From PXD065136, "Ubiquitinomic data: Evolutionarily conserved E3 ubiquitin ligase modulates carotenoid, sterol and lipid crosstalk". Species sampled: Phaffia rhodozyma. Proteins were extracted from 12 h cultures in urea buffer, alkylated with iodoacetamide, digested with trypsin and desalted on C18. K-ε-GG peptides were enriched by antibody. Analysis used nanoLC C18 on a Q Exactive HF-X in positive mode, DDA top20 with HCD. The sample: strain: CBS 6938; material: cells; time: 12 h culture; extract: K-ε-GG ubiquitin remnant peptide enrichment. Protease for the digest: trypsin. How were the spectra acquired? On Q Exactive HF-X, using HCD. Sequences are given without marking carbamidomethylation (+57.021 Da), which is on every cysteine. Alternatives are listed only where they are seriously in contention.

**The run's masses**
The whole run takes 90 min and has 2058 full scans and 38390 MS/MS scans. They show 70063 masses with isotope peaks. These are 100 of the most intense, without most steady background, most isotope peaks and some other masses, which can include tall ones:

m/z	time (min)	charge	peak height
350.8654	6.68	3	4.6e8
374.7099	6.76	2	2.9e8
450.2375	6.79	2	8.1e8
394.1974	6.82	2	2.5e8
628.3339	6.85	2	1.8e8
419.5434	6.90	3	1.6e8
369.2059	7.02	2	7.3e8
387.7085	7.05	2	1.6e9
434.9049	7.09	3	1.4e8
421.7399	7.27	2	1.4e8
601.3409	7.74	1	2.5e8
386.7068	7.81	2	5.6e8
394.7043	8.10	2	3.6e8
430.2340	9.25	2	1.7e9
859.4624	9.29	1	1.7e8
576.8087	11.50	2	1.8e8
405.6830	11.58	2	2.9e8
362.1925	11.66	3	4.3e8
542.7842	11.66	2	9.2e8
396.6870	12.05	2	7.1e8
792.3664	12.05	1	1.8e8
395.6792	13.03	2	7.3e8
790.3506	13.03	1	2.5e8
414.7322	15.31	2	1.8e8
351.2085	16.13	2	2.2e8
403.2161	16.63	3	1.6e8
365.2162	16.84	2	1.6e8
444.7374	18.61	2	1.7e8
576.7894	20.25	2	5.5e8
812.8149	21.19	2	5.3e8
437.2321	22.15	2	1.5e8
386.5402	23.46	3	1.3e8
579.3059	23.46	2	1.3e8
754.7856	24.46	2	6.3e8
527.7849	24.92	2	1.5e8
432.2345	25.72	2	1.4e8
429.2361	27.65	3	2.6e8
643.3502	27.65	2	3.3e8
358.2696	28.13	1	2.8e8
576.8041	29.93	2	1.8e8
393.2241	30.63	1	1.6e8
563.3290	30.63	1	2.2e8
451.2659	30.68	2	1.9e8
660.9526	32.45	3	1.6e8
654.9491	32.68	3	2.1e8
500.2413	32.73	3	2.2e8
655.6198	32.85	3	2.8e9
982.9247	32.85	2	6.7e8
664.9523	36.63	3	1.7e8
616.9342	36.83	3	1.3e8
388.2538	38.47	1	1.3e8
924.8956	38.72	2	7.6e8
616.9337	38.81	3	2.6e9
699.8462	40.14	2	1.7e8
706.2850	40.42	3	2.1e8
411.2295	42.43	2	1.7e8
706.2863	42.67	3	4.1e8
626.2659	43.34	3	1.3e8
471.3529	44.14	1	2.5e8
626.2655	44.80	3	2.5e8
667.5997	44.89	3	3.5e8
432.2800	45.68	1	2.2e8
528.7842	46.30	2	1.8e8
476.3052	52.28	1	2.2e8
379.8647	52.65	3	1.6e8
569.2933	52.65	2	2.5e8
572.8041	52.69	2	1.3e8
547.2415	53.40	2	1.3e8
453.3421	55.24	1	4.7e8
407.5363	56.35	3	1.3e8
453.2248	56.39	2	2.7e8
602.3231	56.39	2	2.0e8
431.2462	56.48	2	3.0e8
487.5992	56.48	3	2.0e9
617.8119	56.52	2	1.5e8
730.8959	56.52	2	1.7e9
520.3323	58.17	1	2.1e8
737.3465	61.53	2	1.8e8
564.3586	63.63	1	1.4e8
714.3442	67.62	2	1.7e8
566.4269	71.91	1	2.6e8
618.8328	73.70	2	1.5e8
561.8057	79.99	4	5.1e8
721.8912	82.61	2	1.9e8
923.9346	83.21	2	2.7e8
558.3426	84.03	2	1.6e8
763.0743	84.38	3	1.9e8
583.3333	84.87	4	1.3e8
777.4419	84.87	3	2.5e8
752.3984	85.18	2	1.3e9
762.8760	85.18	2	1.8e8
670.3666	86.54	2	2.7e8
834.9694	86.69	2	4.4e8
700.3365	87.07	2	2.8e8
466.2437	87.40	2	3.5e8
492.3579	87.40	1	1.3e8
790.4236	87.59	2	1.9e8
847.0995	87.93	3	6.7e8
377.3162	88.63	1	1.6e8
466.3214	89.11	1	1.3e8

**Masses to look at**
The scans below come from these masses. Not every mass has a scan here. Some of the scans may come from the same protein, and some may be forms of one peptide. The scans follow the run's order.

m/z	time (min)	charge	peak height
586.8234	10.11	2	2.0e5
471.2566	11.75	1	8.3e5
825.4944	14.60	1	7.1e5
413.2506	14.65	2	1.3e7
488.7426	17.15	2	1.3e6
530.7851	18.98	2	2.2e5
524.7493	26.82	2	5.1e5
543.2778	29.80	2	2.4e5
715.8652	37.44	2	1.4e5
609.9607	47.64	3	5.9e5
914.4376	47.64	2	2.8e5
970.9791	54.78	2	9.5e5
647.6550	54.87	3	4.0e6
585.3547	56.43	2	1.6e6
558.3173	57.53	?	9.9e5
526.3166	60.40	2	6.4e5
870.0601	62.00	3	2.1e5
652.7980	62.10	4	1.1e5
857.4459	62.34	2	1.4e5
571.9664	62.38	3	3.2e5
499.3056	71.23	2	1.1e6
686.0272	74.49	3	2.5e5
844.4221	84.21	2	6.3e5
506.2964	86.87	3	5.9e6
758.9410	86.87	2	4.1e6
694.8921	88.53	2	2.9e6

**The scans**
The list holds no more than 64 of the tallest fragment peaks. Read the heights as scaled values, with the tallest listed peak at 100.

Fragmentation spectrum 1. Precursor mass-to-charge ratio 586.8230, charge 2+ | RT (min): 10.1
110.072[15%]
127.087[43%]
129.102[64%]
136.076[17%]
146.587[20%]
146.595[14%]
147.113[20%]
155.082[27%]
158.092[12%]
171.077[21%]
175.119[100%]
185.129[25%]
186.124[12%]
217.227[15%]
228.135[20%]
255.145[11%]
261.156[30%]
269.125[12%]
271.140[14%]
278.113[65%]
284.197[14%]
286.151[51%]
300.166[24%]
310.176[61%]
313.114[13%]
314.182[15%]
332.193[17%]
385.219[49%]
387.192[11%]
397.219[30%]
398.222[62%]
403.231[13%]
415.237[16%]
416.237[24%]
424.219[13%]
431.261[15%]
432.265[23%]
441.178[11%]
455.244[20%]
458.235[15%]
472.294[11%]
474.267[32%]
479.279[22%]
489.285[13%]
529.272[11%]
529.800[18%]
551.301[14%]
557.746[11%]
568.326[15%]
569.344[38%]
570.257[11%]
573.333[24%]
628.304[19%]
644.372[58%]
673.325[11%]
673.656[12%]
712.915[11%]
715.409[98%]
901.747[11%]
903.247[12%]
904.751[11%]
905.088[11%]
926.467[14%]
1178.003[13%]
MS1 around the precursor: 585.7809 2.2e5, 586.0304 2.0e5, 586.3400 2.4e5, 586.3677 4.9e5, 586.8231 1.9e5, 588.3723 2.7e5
Labelled peaks:
y(1)+ +K	147.113
y(3)+ +GG	261.156
y(4)+ +A	332.193
y(5)+ +A	403.231
y(6)+ +A	474.267
y(7)+ +V	573.333
y(8)+ +A	644.372
y(9)+ +A	715.409
y(10)++ +K[+114.0429]	479.279
y(12)++ +SG	551.301
b(4)+	458.235
b(5)+ +A	529.272
y(1)-H2O+	129.102
y(2)-H2O+	186.124
y(4)-H2O+	314.182
internal AAAG	271.140
internal K[+114.0429]AA	385.219
Proposed sequence: ASGK[+114.0429]AAVAAAGGK
Match probability: 0.99
Protein: Wd40 repeat-like protein (A0A0F7SPD0, Phaffia rhodozyma)

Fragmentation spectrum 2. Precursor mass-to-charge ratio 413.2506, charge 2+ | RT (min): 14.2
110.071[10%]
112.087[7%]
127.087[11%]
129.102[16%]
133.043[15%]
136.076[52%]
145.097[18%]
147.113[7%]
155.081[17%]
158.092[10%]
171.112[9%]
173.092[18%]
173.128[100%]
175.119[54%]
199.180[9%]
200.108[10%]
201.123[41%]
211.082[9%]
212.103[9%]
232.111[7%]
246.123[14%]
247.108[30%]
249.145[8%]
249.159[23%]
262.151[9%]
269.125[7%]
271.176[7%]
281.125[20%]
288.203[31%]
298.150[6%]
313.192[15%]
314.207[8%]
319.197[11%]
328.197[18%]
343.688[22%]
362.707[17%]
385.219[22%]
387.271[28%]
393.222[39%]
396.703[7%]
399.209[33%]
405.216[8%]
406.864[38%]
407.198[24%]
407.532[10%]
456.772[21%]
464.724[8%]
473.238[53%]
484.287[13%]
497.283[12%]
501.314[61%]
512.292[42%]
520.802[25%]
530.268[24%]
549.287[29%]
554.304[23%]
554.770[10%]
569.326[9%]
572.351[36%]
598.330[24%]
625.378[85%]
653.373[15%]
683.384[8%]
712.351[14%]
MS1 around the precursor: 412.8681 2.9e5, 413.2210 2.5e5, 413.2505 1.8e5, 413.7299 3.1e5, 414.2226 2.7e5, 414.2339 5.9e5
Labelled peaks:
y(1)+ +R	175.119
y(2)+ +S	262.151
y(3)+ +H	399.209
y(4)+ +I	512.292
y(5)+ +L	625.378
y(5)++	313.192
b(2)+ +TV	201.123
b(3)+ +L	314.207
y(1)-NH3+	158.092
a(2)+	173.128
immonium H	110.071
immonium R-NH3	112.087
Proposed sequence: TVLIHSR
Match probability: 0.75
Protein: Wd40 repeat-like protein (A0A0F7SPD0, Phaffia rhodozyma), if the peptide is right

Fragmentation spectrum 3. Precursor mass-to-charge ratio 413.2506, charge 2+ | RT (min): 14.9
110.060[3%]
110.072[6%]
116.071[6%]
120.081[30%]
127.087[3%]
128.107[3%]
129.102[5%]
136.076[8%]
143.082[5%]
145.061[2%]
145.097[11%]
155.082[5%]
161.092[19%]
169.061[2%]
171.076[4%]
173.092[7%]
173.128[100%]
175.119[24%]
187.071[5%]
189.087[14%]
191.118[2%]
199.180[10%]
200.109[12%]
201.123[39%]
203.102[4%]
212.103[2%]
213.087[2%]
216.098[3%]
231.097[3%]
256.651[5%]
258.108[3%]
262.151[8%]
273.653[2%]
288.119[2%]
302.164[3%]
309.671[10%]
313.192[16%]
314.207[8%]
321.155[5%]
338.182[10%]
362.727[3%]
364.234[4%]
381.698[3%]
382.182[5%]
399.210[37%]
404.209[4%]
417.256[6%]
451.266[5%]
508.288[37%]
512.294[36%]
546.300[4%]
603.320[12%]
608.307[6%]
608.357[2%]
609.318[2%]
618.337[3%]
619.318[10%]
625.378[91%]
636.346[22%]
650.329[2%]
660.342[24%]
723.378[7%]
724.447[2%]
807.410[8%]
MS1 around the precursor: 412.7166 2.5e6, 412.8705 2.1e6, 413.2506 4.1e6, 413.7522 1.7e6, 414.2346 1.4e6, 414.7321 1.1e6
Labelled peaks:
y(1)+ +R	175.119
y(2)+ +S	262.151
y(3)+ +H	399.210
y(4)+ +I	512.294
y(4)++	256.651
y(5)+ +L	625.378
y(5)++	313.192
y(6)+ +V	724.447
y(6)++	362.727
b(2)+ +TV	201.123
b(3)+ +L	314.207
y(3)-NH3+	382.182
y(5)-NH3+	608.357
a(2)+	173.128
internal LIH	364.234
immonium H	110.072
Proposed sequence: TVLIHSR
Match probability: 0.95
Protein: Wd40 repeat-like protein (A0A0F7SPD0, Phaffia rhodozyma)
Likely co-fragmented peptide: TSQGIYR (2+), giving b(2)+ 189.087, y(2)+ 338.182, y(3)+ 451.266, y(4)+ 508.288, y(5)+ 636.346, y(6)+ 723.378

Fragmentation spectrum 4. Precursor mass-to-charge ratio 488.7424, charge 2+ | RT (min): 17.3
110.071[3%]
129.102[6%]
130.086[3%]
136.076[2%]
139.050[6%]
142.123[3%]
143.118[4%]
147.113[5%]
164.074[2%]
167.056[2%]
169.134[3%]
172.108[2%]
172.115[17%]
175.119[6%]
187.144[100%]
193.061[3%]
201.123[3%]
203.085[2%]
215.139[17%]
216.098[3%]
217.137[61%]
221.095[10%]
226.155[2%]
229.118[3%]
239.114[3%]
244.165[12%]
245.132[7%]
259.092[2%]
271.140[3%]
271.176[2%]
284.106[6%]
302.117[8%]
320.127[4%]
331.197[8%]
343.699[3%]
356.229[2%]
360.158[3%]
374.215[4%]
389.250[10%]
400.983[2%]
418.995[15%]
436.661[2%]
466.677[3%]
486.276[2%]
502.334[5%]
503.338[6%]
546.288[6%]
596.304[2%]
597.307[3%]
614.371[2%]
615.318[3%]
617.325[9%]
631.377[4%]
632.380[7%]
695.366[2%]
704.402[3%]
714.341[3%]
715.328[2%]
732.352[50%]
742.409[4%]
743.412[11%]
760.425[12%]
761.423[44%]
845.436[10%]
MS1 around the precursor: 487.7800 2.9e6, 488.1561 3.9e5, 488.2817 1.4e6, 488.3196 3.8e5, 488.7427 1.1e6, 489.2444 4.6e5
Labelled peaks:
y(1)+ +K	147.113
y(2)+ +P	244.165
y(3)+ +S	331.197
y(5)+ +SQ	546.288
y(6)+ +A	617.325
y(7)+ +D	732.352
y(8)+ +I	845.436
b(2)+ +MI	245.132
b(3)+ +D	360.158
y(1)-H2O+	129.102
y(1)-NH3+	130.086
y(2)-H2O+	226.155
y(7)-H2O+	714.341
y(7)-NH3+	715.328
a(2)+	217.137
Proposed sequence: MIDASQSPK
Match probability: 0.99
Protein: Adenylate kinase (ADK1, A0A0F7SFP0, Phaffia rhodozyma)

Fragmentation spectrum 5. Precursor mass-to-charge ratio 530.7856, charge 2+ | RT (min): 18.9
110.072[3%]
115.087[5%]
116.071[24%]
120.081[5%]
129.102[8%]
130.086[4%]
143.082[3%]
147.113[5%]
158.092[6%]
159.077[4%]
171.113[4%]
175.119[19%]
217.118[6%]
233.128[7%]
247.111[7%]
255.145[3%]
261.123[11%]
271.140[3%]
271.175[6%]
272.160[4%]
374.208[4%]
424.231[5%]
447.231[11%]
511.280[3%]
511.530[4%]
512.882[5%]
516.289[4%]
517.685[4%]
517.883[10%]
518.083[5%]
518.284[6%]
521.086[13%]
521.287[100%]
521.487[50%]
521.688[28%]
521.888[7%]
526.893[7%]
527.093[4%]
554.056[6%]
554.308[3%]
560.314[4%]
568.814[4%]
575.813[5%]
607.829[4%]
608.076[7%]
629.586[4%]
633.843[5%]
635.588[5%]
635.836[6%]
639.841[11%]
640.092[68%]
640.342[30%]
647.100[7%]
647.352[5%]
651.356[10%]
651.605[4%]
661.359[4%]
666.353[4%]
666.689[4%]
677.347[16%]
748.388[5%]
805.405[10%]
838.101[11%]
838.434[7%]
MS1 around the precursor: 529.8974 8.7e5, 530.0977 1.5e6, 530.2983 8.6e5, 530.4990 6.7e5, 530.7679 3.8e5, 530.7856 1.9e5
Labelled peaks:
y(1)+ +K	147.113
y(7)+	677.347
y(8)+ +A	748.388
y(9)+ +G	805.405
b(2)+ +AA	143.082
y(1)-H2O+	129.102
y(1)-NH3+	130.086
y(2)-NH3+	217.118
y(4)-H2O+	374.208
a(2)+	115.087
Proposed sequence: AALGAPSTSASK
Match probability: 0.85
Protein: Wd40 repeat-like protein (A0A0F7SPD0, Phaffia rhodozyma)

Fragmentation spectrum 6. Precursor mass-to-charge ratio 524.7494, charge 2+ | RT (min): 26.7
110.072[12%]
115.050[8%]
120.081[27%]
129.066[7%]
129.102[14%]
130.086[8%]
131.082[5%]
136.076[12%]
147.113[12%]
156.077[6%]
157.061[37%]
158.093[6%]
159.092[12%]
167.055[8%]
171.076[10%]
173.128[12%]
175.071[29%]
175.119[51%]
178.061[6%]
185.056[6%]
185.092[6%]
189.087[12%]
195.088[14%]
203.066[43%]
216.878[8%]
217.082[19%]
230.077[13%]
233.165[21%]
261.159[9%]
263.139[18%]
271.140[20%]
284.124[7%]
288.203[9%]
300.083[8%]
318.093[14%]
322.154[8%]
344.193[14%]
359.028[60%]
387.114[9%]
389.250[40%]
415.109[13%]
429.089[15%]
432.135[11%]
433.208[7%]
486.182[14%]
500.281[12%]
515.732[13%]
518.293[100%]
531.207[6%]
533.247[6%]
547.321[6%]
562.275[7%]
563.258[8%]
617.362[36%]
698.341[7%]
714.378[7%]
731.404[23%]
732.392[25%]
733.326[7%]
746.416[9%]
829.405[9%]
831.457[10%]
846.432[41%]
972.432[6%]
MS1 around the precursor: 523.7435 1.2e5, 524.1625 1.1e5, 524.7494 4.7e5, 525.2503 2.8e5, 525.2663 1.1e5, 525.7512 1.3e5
Labelled peaks:
y(1)+ +R	175.119
y(2)+ +L	288.203
y(3)+ +T	389.250
y(4)+ +E	518.293
y(5)+ +V	617.362
y(6)+ +N	731.404
y(7)+ +D	846.432
b(2)+ +SD	203.066
b(3)+ +D	318.093
b(4)+ +N	432.135
b(5)+ +V	531.207
y(1)-NH3+	158.093
y(4)-H2O+	500.281
y(6)-NH3+	714.378
y(7)-NH3+	829.405
b(2)-H2O+	185.056
b(3)-H2O+	300.083
b(4)-NH3+	415.109
a(2)+	175.071
internal DN	230.077
Proposed sequence: SDDNVETLR
Match probability: 0.99
Protein: Adenylate kinase (ADK1, A0A0F7SFP0, Phaffia rhodozyma)

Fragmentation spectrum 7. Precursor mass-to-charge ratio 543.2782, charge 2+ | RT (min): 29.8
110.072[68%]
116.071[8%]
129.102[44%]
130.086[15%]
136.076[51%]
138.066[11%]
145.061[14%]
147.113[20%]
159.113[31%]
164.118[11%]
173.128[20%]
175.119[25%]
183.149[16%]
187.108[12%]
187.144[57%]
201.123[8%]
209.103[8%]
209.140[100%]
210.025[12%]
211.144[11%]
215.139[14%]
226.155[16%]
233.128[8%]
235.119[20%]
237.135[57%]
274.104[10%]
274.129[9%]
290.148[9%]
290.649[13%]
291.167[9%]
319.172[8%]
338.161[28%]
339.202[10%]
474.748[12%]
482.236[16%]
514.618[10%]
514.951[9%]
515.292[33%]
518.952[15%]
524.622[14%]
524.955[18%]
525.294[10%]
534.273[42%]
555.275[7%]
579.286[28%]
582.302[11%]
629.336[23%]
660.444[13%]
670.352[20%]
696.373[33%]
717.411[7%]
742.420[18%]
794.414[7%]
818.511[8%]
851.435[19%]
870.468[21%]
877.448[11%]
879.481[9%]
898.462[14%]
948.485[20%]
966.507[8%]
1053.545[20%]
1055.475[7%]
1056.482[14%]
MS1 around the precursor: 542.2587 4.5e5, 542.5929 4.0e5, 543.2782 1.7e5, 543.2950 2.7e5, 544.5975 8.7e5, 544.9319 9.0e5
Labelled peaks:
y(1)+ +R	175.119
y(7)+	794.414
y(8)+ +G	851.435
y(9)+ +P	948.485
y(9)++	474.748
b(2)+ +HP	235.119
b(3)-H2O+	274.129
parent-H2O++	534.273
immonium H	110.072
Proposed sequence: HPGSLANSFR
Match probability: 0.90
Protein: Mediator of RNA polymerase II transcription subunit 6 (MED6, A0A0F7SXU2, Phaffia rhodozyma)
Likely co-fragmented peptide: HVPLQSSHLNPATAR (3+), giving b(2)+ 237.135, y(5)+ 515.292, y(6)+ 629.336, y(7)+ 742.420, y(8)+ 879.481, y(9)+ 966.507, y(10)+ 1053.545

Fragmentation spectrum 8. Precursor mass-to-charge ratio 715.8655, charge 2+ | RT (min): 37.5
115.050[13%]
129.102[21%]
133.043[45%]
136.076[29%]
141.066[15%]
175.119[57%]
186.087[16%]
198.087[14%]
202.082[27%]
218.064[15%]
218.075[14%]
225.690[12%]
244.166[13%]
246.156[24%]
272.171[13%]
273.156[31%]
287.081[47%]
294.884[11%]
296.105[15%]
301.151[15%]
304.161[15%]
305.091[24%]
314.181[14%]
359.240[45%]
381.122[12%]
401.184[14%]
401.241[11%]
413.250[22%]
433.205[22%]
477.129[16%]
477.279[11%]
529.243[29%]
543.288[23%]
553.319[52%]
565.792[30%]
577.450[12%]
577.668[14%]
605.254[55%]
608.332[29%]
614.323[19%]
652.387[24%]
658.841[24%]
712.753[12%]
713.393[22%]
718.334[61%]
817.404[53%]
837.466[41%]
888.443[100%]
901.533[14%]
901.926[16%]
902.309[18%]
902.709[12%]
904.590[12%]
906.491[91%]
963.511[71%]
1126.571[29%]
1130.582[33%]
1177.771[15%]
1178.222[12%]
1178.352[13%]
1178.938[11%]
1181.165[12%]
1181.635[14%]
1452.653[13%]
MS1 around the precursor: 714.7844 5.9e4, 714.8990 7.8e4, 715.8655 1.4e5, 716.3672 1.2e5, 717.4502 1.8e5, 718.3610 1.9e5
Labelled peaks:
y(1)+ +R	175.119
y(2)+ +E	304.161
y(3)+ +E	433.205
y(5)+ +GD	605.254
y(6)+ +L	718.334
y(7)+ +V	817.404
y(8)+ +A	888.443
y(9)+ +K[+114.0429]	1130.582
y(9)++	565.792
b(3)+ +SGG	202.082
b(4)+ +V	301.151
b(5)+ +K[+114.0429]	543.288
b(6)+ +A	614.323
b(7)+ +V	713.393
a(4)+	273.156
internal VK[+114.0429]A	413.250
Proposed sequence: SGGVK[+114.0429]AVLGDEER
Match probability: 0.99
Protein: Uncharacterized protein (A0A0F7SNP6, Phaffia rhodozyma)

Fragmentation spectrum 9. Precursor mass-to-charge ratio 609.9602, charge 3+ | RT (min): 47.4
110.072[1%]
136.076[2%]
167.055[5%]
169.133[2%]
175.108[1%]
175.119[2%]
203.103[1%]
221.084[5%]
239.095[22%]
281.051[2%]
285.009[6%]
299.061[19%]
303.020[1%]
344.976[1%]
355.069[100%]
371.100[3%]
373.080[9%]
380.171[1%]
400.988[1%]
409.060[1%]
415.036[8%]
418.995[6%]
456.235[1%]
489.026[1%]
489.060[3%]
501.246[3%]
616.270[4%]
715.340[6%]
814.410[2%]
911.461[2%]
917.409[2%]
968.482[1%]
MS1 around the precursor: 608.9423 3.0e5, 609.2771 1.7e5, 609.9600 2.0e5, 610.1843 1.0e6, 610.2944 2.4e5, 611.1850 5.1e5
Labelled peaks:
y(1)+ +R	175.119
y(3)+ +YY	501.246
y(4)+ +D	616.270
y(5)+ +V	715.340
y(6)+ +V	814.410
y(7)+ +P	911.461
y(7)++	456.235
y(8)+ +G	968.482
b(2)+ +TT	203.103
b(6)++	380.171
b(8)+ +TG	917.409
a(2)+	175.108
immonium H	110.072
immonium Y	136.076
Proposed sequence: TTYHQQTGPVVDYYR
Match probability: 0.90
Protein: Adenylate kinase (ADK1, A0A0F7SFP0, Phaffia rhodozyma)

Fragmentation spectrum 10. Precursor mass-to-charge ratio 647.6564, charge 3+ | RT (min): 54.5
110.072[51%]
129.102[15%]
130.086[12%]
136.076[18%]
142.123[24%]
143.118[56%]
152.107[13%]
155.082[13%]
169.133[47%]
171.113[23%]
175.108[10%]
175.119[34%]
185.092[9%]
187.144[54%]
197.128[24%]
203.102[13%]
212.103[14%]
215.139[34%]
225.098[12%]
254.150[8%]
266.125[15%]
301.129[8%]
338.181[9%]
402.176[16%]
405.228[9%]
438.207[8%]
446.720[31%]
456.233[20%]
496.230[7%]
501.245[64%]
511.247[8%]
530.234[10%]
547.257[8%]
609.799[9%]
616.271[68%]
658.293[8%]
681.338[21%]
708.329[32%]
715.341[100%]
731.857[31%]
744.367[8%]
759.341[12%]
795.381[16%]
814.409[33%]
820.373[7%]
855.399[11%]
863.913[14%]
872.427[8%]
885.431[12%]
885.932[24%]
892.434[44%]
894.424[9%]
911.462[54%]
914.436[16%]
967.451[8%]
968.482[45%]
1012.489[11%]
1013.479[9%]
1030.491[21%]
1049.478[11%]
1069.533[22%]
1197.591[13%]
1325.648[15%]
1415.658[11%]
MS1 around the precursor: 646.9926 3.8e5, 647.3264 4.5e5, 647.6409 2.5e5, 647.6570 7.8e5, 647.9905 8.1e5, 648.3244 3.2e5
Relative to scan 9, this peptide measures about 113.09 Da heavier. Shared peaks include that scan's y(1)+, y(3)+, y(4)+, y(5)+, y(6)+, y(7)+, y(7)++ and y(8)+. Shifted by that mass: that scan's b(8)+ to 1030.491 (b(9)+ here).
Labelled peaks:
y(1)+ +R	175.119
y(2)+ +Y	338.181
y(3)+ +Y	501.245
y(4)+ +D	616.271
y(5)+ +V	715.341
y(6)+ +V	814.409
y(7)+ +P	911.462
y(7)++	456.233
y(8)+ +G	968.482
y(9)+ +T	1069.533
y(10)+ +Q	1197.591
y(11)+ +Q	1325.648
y(12)++ +H	731.857
y(14)++ +TY	863.913
y(15)++ +T	914.436
b(2)+ +LT	215.139
b(6)+	744.367
b(7)+ +Q	872.427
b(9)+ +TG	1030.491
b(2)-H2O+	197.128
b(7)-NH3+	855.399
b(9)-H2O+	1012.489
a(2)+	187.144
internal GP	155.082
internal TT-CO	175.108
internal TT-H2O	185.092
internal TT	203.102
internal GPV	254.150
internal HQ	266.125
internal YH	301.129
internal TYH	402.176
internal TYHQ	530.234
immonium H	110.072
immonium Y	136.076
Proposed sequence: LTTYHQQTGPVVDYYR
Match probability: 0.99
Protein: Adenylate kinase (ADK1, A0A0F7SFP0, Phaffia rhodozyma)

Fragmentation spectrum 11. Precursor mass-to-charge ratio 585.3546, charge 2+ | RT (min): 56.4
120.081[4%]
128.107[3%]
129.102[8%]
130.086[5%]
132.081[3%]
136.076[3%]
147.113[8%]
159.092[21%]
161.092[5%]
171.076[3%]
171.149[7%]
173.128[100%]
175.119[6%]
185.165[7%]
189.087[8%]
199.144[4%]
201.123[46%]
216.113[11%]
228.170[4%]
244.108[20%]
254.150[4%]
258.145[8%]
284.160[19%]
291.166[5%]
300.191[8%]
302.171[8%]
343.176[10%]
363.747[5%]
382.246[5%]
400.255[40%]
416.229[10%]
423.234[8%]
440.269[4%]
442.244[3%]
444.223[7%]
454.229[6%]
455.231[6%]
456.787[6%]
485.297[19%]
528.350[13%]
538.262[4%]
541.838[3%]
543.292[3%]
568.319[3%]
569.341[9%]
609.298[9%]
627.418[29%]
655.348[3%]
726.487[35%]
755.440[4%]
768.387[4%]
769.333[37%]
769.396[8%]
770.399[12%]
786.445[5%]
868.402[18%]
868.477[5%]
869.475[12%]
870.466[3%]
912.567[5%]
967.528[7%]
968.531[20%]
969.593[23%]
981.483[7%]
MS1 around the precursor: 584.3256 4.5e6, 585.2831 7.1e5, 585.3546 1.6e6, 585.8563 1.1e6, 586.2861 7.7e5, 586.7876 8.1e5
Labelled peaks:
y(1)+ +K	147.113
y(4)+ +PGV	400.255
y(5)+ +K	528.350
y(6)+ +V	627.418
y(7)+ +V	726.487
y(7)++	363.747
y(8)+ +W	912.567
y(8)++	456.787
y(9)+ +G	969.593
y(9)++	485.297
y(10)++ +L	541.838
b(2)+ +SL	201.123
b(3)+ +G	258.145
b(4)+ +W	444.223
b(5)+ +V	543.292
y(1)-H2O+	129.102
y(1)-NH3+	130.086
y(2)-H2O+	228.170
y(4)-H2O+	382.246
a(2)+	173.128
a(4)+	416.229
internal VV-CO	171.149
internal VV	199.144
internal GW-CO	216.113
internal GW	244.108
internal PGV	254.150
internal GWV	343.176
internal GWVV	442.244
immonium W	159.092
Proposed sequence: SLGWVVKPGVK
Match probability: 0.99
Protein: tRNA-splicing endonuclease subunit Sen2 (A0A0F7SVA7, Phaffia rhodozyma)
Likely co-fragmented peptide: TSLVCADTFR (2+), giving y(1)+ 175.119, b(2)+ 189.087, b(3)+ 302.171, y(3)+ 423.234, y(4)+ 538.262, y(5)+ 609.298, y(6)+ 769.333, y(7)+ 868.402, y(8)+ 981.483

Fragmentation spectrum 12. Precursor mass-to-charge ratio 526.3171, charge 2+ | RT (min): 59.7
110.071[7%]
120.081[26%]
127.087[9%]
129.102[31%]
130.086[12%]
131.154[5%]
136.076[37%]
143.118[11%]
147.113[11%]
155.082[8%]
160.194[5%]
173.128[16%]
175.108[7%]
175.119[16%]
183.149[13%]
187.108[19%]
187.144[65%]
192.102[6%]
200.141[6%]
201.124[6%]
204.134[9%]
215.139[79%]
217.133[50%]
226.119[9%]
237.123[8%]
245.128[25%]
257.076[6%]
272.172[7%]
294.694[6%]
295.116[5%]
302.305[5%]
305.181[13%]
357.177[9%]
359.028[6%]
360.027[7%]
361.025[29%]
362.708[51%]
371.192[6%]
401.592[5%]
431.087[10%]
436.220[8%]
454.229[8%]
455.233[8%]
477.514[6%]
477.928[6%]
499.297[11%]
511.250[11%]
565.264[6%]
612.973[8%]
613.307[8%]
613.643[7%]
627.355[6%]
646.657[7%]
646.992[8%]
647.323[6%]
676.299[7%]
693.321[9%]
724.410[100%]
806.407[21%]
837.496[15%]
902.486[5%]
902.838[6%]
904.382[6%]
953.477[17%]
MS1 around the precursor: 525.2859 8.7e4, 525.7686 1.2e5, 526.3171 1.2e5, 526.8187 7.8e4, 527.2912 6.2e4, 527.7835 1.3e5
Labelled peaks:
y(1)+ +R	175.119
y(2)+ +P	272.172
y(4)+ +IN	499.297
y(5)+ +Q	627.355
y(6)+ +P	724.410
y(6)++	362.708
y(7)+ +I	837.496
b(2)+ +TI	215.139
a(2)+	187.144
Proposed sequence: TIIPQINPR
Match probability: 0.99
Protein: Cleavage and polyadenylation specificity factor subunit 2 (A0A0F7STG9, Phaffia rhodozyma)

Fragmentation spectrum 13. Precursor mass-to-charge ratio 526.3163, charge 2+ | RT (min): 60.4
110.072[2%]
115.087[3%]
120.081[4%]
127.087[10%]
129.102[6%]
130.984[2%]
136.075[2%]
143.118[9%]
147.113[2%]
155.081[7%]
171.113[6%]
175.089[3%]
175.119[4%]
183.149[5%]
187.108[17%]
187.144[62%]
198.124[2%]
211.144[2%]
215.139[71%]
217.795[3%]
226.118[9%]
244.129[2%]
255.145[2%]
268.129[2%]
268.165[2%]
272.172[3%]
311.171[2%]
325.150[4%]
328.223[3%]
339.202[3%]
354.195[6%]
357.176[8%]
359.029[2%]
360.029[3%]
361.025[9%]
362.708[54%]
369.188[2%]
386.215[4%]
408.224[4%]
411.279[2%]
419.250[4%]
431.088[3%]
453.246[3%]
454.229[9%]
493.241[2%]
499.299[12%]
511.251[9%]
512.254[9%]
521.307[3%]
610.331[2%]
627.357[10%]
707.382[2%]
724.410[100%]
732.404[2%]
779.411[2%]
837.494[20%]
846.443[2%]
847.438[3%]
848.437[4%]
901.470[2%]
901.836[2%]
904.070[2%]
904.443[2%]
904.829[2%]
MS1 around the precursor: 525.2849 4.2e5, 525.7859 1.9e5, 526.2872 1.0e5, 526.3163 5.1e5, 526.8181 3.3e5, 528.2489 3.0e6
The same precursor as scan 12. Recurring here: scan 12's b(2)+, y(1)+, y(2)+, y(4)+, y(5)+, y(6)+, y(6)++ and y(7)+.
Labelled peaks:
y(1)+ +R	175.119
y(2)+ +P	272.172
y(3)+ +N	386.215
y(4)+ +I	499.299
y(5)+ +Q	627.357
y(6)+ +P	724.410
y(6)++	362.708
y(7)+ +I	837.494
y(7)++	419.250
b(2)+ +TI	215.139
b(3)+ +I	328.223
y(2)-NH3+	255.145
y(3)-NH3+	369.188
y(5)-NH3+	610.331
y(6)-NH3+	707.382
y(6)-NH3++	354.195
a(2)+	187.144
internal IP-CO	183.149
internal PQ-CO	198.124
internal IP	211.144
internal PQ	226.118
internal IPQ	339.202
internal PQIN	453.246
Proposed sequence: TIIPQINPR
Match probability: 0.99
Protein: Cleavage and polyadenylation specificity factor subunit 2 (A0A0F7STG9, Phaffia rhodozyma)

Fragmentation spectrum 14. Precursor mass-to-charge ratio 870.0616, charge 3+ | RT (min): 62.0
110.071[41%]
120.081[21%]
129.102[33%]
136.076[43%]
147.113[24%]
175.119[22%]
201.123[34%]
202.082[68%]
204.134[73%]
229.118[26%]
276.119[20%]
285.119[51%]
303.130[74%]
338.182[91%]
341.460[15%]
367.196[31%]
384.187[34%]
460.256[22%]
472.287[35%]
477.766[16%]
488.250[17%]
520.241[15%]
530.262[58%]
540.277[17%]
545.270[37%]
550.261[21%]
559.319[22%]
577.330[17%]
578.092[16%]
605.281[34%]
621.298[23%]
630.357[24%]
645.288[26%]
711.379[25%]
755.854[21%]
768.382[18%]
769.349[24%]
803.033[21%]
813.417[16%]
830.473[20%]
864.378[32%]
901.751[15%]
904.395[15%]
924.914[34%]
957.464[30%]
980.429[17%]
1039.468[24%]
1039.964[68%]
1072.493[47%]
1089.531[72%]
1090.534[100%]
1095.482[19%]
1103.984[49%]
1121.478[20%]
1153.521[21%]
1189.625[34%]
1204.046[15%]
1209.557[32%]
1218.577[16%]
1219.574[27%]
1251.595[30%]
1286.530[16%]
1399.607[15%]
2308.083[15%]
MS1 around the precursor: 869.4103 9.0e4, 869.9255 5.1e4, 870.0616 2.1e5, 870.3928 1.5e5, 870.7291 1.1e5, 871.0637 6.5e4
Labelled peaks:
y(1)+ +K	147.113
y(2)+ +G	204.134
y(3)+ +Y	367.196
y(4)+ +Y	530.262
y(5)+ +D	645.288
y(8)+ +AQI	957.464
y(9)+ +D	1072.493
y(10)+ +H	1209.557
y(10)++	605.281
y(15)++	924.914
y(17)++ +TQ	1039.468
y(18)++ +E	1103.984
y(19)++ +V	1153.521
y(19)+++	769.349
y(20)++ +T	1204.046
y(20)+++	803.033
b(2)+ +SN	202.082
b(3)+ +T	303.130
b(11)+	1286.530
b(12)+ +I	1399.607
b(18)++	1039.964
b(19)++ +Y	1121.478
y(1)-H2O+	129.102
y(16)-NH3++	980.429
y(18)-NH3++	1095.482
b(3)-H2O+	285.119
b(4)-H2O+	384.187
parent-NH3+++	864.378
internal TV	201.123
internal VE	229.118
internal QIDY	520.241
immonium H	110.071
immonium Y	136.076
Proposed sequence: SNTVETQHEEMIHDAQIDYYGK
Match probability: 0.99
Protein: Wd40 repeat-like protein (A0A0F7SPD0, Phaffia rhodozyma)

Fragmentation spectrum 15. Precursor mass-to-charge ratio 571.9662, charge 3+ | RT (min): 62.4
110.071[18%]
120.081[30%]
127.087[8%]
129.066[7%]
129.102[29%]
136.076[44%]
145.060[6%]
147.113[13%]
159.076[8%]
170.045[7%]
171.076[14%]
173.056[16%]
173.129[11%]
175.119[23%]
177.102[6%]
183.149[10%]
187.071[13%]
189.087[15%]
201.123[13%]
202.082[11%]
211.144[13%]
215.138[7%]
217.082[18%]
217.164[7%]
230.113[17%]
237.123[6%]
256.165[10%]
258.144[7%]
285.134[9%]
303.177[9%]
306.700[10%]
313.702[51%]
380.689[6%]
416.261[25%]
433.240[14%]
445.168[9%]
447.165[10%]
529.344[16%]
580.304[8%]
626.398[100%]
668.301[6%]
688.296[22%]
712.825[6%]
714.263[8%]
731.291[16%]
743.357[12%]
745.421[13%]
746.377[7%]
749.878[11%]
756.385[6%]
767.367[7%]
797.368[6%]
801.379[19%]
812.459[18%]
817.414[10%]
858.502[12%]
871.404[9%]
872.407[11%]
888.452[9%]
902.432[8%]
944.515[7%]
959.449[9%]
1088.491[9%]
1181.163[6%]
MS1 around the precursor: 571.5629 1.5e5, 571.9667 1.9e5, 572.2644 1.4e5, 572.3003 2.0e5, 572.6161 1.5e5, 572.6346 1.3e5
Labelled peaks:
y(1)+ +R	175.119
y(2)+ +Q	303.177
y(3)+ +I	416.261
y(4)+ +L	529.344
y(5)+ +P	626.398
y(5)++	313.702
y(7)+ +GE	812.459
b(6)+	688.296
b(7)+ +L	801.379
b(8)+ +T	902.432
b(9)+ +G	959.449
b(10)+ +E	1088.491
Proposed sequence: KPMTDDLTGEPLIQR
Match probability: 0.99
Protein: Adenylate kinase (ADK1, A0A0F7SFP0, Phaffia rhodozyma)

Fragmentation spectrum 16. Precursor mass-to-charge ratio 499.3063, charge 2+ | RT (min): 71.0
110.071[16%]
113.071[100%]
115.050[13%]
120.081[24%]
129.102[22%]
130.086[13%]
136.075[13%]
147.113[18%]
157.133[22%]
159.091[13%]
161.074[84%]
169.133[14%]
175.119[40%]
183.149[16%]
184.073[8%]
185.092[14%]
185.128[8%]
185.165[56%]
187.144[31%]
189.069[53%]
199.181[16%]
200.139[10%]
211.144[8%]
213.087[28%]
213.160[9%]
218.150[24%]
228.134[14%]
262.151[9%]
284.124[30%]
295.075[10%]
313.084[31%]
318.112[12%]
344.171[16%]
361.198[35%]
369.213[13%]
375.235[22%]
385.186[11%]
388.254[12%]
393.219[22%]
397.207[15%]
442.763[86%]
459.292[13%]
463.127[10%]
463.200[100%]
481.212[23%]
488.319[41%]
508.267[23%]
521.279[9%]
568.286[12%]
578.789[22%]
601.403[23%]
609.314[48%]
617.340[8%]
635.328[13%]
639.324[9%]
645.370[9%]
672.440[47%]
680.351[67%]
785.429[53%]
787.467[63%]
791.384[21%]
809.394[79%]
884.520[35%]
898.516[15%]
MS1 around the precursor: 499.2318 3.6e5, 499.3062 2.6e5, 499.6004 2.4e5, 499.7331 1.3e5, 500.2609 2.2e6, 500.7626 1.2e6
Labelled peaks:
y(1)+ +R	175.119
y(2)+ +S	262.151
y(3)+ +I	375.235
y(4)+ +L	488.319
y(5)+ +L	601.403
y(6)+ +A	672.440
y(7)+ +D	787.467
y(8)+ +P	884.520
y(8)++	442.763
b(2)+ +IP	211.144
b(4)+ +DA	397.207
a(2)+	183.149
a(4)+	369.213
internal PDA	284.124
Proposed sequence: IPDALLISR
Match probability: 0.99
Protein: Adenylate kinase (ADK1, A0A0F7SFP0, Phaffia rhodozyma)
Likely co-fragmented peptide: GMEATFWR (2+), giving b(2)+ 189.069, b(3)+ 318.112, y(2)+ 361.198, y(3)+ 508.267, y(4)+ 609.314, y(5)+ 680.351, y(6)+ 809.394

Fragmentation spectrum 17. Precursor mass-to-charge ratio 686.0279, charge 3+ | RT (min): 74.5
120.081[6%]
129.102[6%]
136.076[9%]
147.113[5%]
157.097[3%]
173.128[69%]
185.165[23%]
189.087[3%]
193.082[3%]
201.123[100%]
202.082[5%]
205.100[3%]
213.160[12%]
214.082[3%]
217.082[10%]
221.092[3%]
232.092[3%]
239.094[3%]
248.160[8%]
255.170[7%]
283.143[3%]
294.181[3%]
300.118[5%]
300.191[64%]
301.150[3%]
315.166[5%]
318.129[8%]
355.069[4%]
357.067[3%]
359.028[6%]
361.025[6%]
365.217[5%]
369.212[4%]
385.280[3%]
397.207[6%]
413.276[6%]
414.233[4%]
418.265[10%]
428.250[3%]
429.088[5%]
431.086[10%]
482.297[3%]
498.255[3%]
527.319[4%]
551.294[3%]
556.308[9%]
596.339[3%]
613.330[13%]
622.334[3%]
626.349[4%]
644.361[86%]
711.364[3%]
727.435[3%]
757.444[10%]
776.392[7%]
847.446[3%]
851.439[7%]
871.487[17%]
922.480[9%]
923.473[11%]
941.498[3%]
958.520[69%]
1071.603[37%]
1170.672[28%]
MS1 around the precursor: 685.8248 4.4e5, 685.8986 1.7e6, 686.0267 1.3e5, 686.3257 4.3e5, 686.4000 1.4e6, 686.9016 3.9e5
Labelled peaks:
y(2)+ +SS	193.082
y(7)+	644.361
b(3)+ +SGG	202.082
b(4)+ +V	301.150
b(16)++	847.446
y(3)-H2O+	232.092
y(7)-H2O+	626.349
b(4)-H2O+	283.143
Proposed sequence: SGGVK[+114.0429]AVLGDEERAPLLGSS
Match probability: 0.45
Protein: Uncharacterized protein (A0A0F7SNP6, Phaffia rhodozyma), if the peptide is right
Likely co-fragmented peptide: TVVISNIPEGLTK (2+), giving y(1)+ 147.113, b(2)+ 201.123, y(2)+ 248.160, b(3)+ 300.191, b(4)+ 413.276, y(4)+ 418.265, b(7)+ 727.435, y(7)+ 757.444, y(8)+ 871.487, y(9)+ 958.520, y(10)+ 1071.603, y(11)+ 1170.672

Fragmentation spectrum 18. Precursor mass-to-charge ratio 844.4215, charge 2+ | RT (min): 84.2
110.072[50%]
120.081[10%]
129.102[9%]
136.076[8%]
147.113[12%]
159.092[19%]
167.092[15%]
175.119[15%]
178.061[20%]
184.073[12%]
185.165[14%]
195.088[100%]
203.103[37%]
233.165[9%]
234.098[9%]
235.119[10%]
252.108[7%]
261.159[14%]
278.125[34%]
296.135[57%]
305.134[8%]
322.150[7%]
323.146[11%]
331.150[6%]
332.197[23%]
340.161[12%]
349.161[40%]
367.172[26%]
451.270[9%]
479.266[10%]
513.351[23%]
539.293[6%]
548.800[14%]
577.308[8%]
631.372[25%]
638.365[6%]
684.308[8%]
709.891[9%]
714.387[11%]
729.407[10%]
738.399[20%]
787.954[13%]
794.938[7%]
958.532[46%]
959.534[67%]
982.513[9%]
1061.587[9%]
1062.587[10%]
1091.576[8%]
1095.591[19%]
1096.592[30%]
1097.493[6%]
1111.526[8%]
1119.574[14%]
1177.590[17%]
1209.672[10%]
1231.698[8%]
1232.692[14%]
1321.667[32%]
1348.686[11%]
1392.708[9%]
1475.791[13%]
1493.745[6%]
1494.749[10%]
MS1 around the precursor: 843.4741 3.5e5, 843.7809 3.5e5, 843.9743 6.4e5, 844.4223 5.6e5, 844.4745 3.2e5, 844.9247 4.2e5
Labelled peaks:
y(2)+ +PS	203.103
y(3)+ +H	340.161
y(6)+ +SWA	684.308
y(9)+ +WQL	1111.526
y(11)+ +PI	1321.667
y(12)+ +A	1392.708
y(13)+ +T	1493.745
b(2)+ +GH	195.088
b(3)+ +T	296.135
b(4)+ +A	367.172
b(6)+ +PI	577.308
b(12)+	1348.686
y(3)-H2O+	322.150
b(3)-H2O+	278.125
b(4)-H2O+	349.161
a(2)+	167.092
internal HP	235.119
internal PIWQL	638.365
immonium H	110.072
immonium W	159.092
y(13)+ M+1	1494.749
Proposed sequence: GHTAPIWQLSWAHPS
Match probability: 0.99
Protein: Wd40 repeat-like protein (A0A0F7SPD0, Phaffia rhodozyma)

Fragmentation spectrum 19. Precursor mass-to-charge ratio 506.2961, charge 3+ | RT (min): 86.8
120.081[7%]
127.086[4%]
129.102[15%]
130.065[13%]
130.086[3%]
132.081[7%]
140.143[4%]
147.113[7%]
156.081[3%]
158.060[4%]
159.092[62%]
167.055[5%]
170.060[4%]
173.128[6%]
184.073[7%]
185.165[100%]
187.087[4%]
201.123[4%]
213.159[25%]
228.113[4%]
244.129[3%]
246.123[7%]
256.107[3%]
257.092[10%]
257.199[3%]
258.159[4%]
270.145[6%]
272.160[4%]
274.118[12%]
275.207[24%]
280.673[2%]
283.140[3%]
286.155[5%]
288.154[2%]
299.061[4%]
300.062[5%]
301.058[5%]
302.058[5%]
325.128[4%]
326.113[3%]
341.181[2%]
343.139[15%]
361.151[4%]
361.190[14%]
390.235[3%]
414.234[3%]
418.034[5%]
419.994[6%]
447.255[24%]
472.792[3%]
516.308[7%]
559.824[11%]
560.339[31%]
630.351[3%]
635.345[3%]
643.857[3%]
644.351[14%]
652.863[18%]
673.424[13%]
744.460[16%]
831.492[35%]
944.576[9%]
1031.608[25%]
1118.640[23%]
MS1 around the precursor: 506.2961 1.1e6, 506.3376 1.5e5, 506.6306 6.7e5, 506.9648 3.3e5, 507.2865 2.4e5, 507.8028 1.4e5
Labelled peaks:
y(1)+ +K	147.113
y(2)+ +K	275.207
y(3)+ +D	390.235
y(4)+ +G	447.255
y(5)+ +L	560.339
y(5)++	280.673
y(6)+ +I	673.424
y(7)+ +A	744.460
y(8)+ +S	831.492
y(9)+ +L	944.576
y(9)++	472.792
y(10)+ +S	1031.608
y(10)++	516.308
y(11)+ +S	1118.640
y(11)++	559.824
y(12)++ +W	652.863
b(2)+ +LV	213.159
y(1)-H2O+	129.102
y(1)-NH3+	130.086
y(2)-H2O+	257.199
y(5)-NH3++	272.160
y(12)-H2O++	643.857
y(12)-NH3++	644.351
a(2)+	185.165
internal SL-CO	173.128
internal SL	201.123
internal DK	244.129
internal WS-CO	246.123
internal WS-H2O	256.107
internal VW-CO	258.159
internal SSL-H2O	270.145
internal WS	274.118
internal VW	286.155
internal SSL	288.154
internal WSS-H2O	343.139
internal WSS	361.151
internal LGDK	414.234
immonium W	159.092
Proposed sequence: LVWSSLSAILGDKK
Match probability: 0.99
Protein: Adenylate kinase (ADK1, A0A0F7SFP0, Phaffia rhodozyma)

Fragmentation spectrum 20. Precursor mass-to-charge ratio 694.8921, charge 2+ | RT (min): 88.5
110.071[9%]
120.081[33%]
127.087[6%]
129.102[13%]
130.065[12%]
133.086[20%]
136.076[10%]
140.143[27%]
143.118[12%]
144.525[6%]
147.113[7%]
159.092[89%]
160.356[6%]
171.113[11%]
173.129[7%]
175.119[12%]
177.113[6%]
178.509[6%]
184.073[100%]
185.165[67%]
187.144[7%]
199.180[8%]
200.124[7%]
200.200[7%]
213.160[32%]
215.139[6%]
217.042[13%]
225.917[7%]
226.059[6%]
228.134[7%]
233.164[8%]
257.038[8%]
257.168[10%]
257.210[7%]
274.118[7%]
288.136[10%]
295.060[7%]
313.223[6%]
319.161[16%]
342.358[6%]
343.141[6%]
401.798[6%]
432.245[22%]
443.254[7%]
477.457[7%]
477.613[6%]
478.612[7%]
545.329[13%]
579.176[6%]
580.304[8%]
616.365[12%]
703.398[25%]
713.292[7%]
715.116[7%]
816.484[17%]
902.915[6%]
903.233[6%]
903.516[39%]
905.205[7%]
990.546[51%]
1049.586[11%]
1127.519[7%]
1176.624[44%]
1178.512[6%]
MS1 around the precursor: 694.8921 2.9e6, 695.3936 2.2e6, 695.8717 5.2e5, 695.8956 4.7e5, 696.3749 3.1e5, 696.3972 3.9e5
Against scan 19, the neutral mass is about 128.10 Da lighter. The peaks in common include that scan's b(2)+ and y(1)+. Moved by the same mass: scan 19's y(4)+ to 319.161 (y(3)+ here), y(5)+ to 432.245 (y(4)+ here), y(6)+ to 545.329 (y(5)+ here), y(7)+ to 616.365 (y(6)+ here), y(8)+ to 703.398 (y(7)+ here).
Labelled peaks:
y(1)+ +K	147.113
y(3)+ +GD	319.161
y(4)+ +L	432.245
y(5)+ +I	545.329
y(6)+ +A	616.365
y(7)+ +S	703.398
y(8)+ +L	816.484
y(9)+ +S	903.516
y(10)+ +S	990.546
y(11)+ +W	1176.624
b(2)+ +LV	213.160
y(1)-H2O+	129.102
y(9)-H2O++	443.254
y(11)-NH3++	580.304
a(2)+	185.165
internal LG-CO	143.118
internal LG	171.113
internal WS	274.118
immonium W	159.092
Proposed sequence: LVWSSLSAILGDK
Match probability: 0.99
Protein: Adenylate kinase (ADK1, A0A0F7SFP0, Phaffia rhodozyma)

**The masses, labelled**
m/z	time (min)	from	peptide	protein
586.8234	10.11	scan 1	ASGK[+114.0429]AAVAAAGGK	Wd40 repeat-like protein (A0A0F7SPD0)
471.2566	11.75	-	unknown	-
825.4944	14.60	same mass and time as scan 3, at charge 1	TVLIHSR	Wd40 repeat-like protein (A0A0F7SPD0)
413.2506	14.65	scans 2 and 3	TVLIHSR	Wd40 repeat-like protein (A0A0F7SPD0)
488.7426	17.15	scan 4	MIDASQSPK	ADK1
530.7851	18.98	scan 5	AALGAPSTSASK	Wd40 repeat-like protein (A0A0F7SPD0)
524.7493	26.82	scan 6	SDDNVETLR	ADK1
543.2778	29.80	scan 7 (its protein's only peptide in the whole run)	HPGSLANSFR	MED6 (rests on one peptide)
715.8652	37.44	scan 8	SGGVK[+114.0429]AVLGDEER	Uncharacterized protein (A0A0F7SNP6)
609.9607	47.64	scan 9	TTYHQQTGPVVDYYR	ADK1
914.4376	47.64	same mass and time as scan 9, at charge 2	TTYHQQTGPVVDYYR	ADK1
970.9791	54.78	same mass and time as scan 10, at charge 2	LTTYHQQTGPVVDYYR	ADK1
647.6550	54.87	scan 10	LTTYHQQTGPVVDYYR	ADK1
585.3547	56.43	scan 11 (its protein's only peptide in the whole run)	SLGWVVKPGVK	tRNA-splicing endonuclease subunit Sen2 (A0A0F7SVA7) (rests on one peptide)
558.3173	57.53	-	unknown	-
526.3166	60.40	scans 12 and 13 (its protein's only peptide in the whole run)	TIIPQINPR	Cleavage and polyadenylation specificity factor subunit 2 (A0A0F7STG9) (rests on one peptide)
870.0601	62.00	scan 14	SNTVETQHEEMIHDAQIDYYGK	Wd40 repeat-like protein (A0A0F7SPD0)
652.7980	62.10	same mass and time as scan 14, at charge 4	SNTVETQHEEMIHDAQIDYYGK	Wd40 repeat-like protein (A0A0F7SPD0)
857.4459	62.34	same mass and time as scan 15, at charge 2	KPMTDDLTGEPLIQR	ADK1
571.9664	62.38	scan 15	KPMTDDLTGEPLIQR	ADK1
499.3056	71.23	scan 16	IPDALLISR	ADK1
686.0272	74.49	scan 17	SGGVK[+114.0429]AVLGDEERAPLLGSS (only a guess)	Uncharacterized protein (A0A0F7SNP6), if the peptide is right
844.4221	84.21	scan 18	GHTAPIWQLSWAHPS	Wd40 repeat-like protein (A0A0F7SPD0)
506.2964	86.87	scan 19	LVWSSLSAILGDKK	ADK1
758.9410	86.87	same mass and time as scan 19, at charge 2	LVWSSLSAILGDKK	ADK1
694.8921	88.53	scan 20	LVWSSLSAILGDK	ADK1

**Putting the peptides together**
- Scans 1, 3, 5, 14 and 18: 5 peptides of Wd40 repeat-like protein (A0A0F7SPD0, Phaffia rhodozyma). These scans cover residues 18-39, 69-83, 106-130 and 286-292 of its 356 residues. Scan 2 may belong here too.
- Scans 4, 6, 9, 10, 15, 16, 19 and 20: 8 peptides of Adenylate kinase (ADK1, A0A0F7SFP0, Phaffia rhodozyma). These scans cover residues 162-170, 193-216, 219-234 and 241-263 of its 263 residues.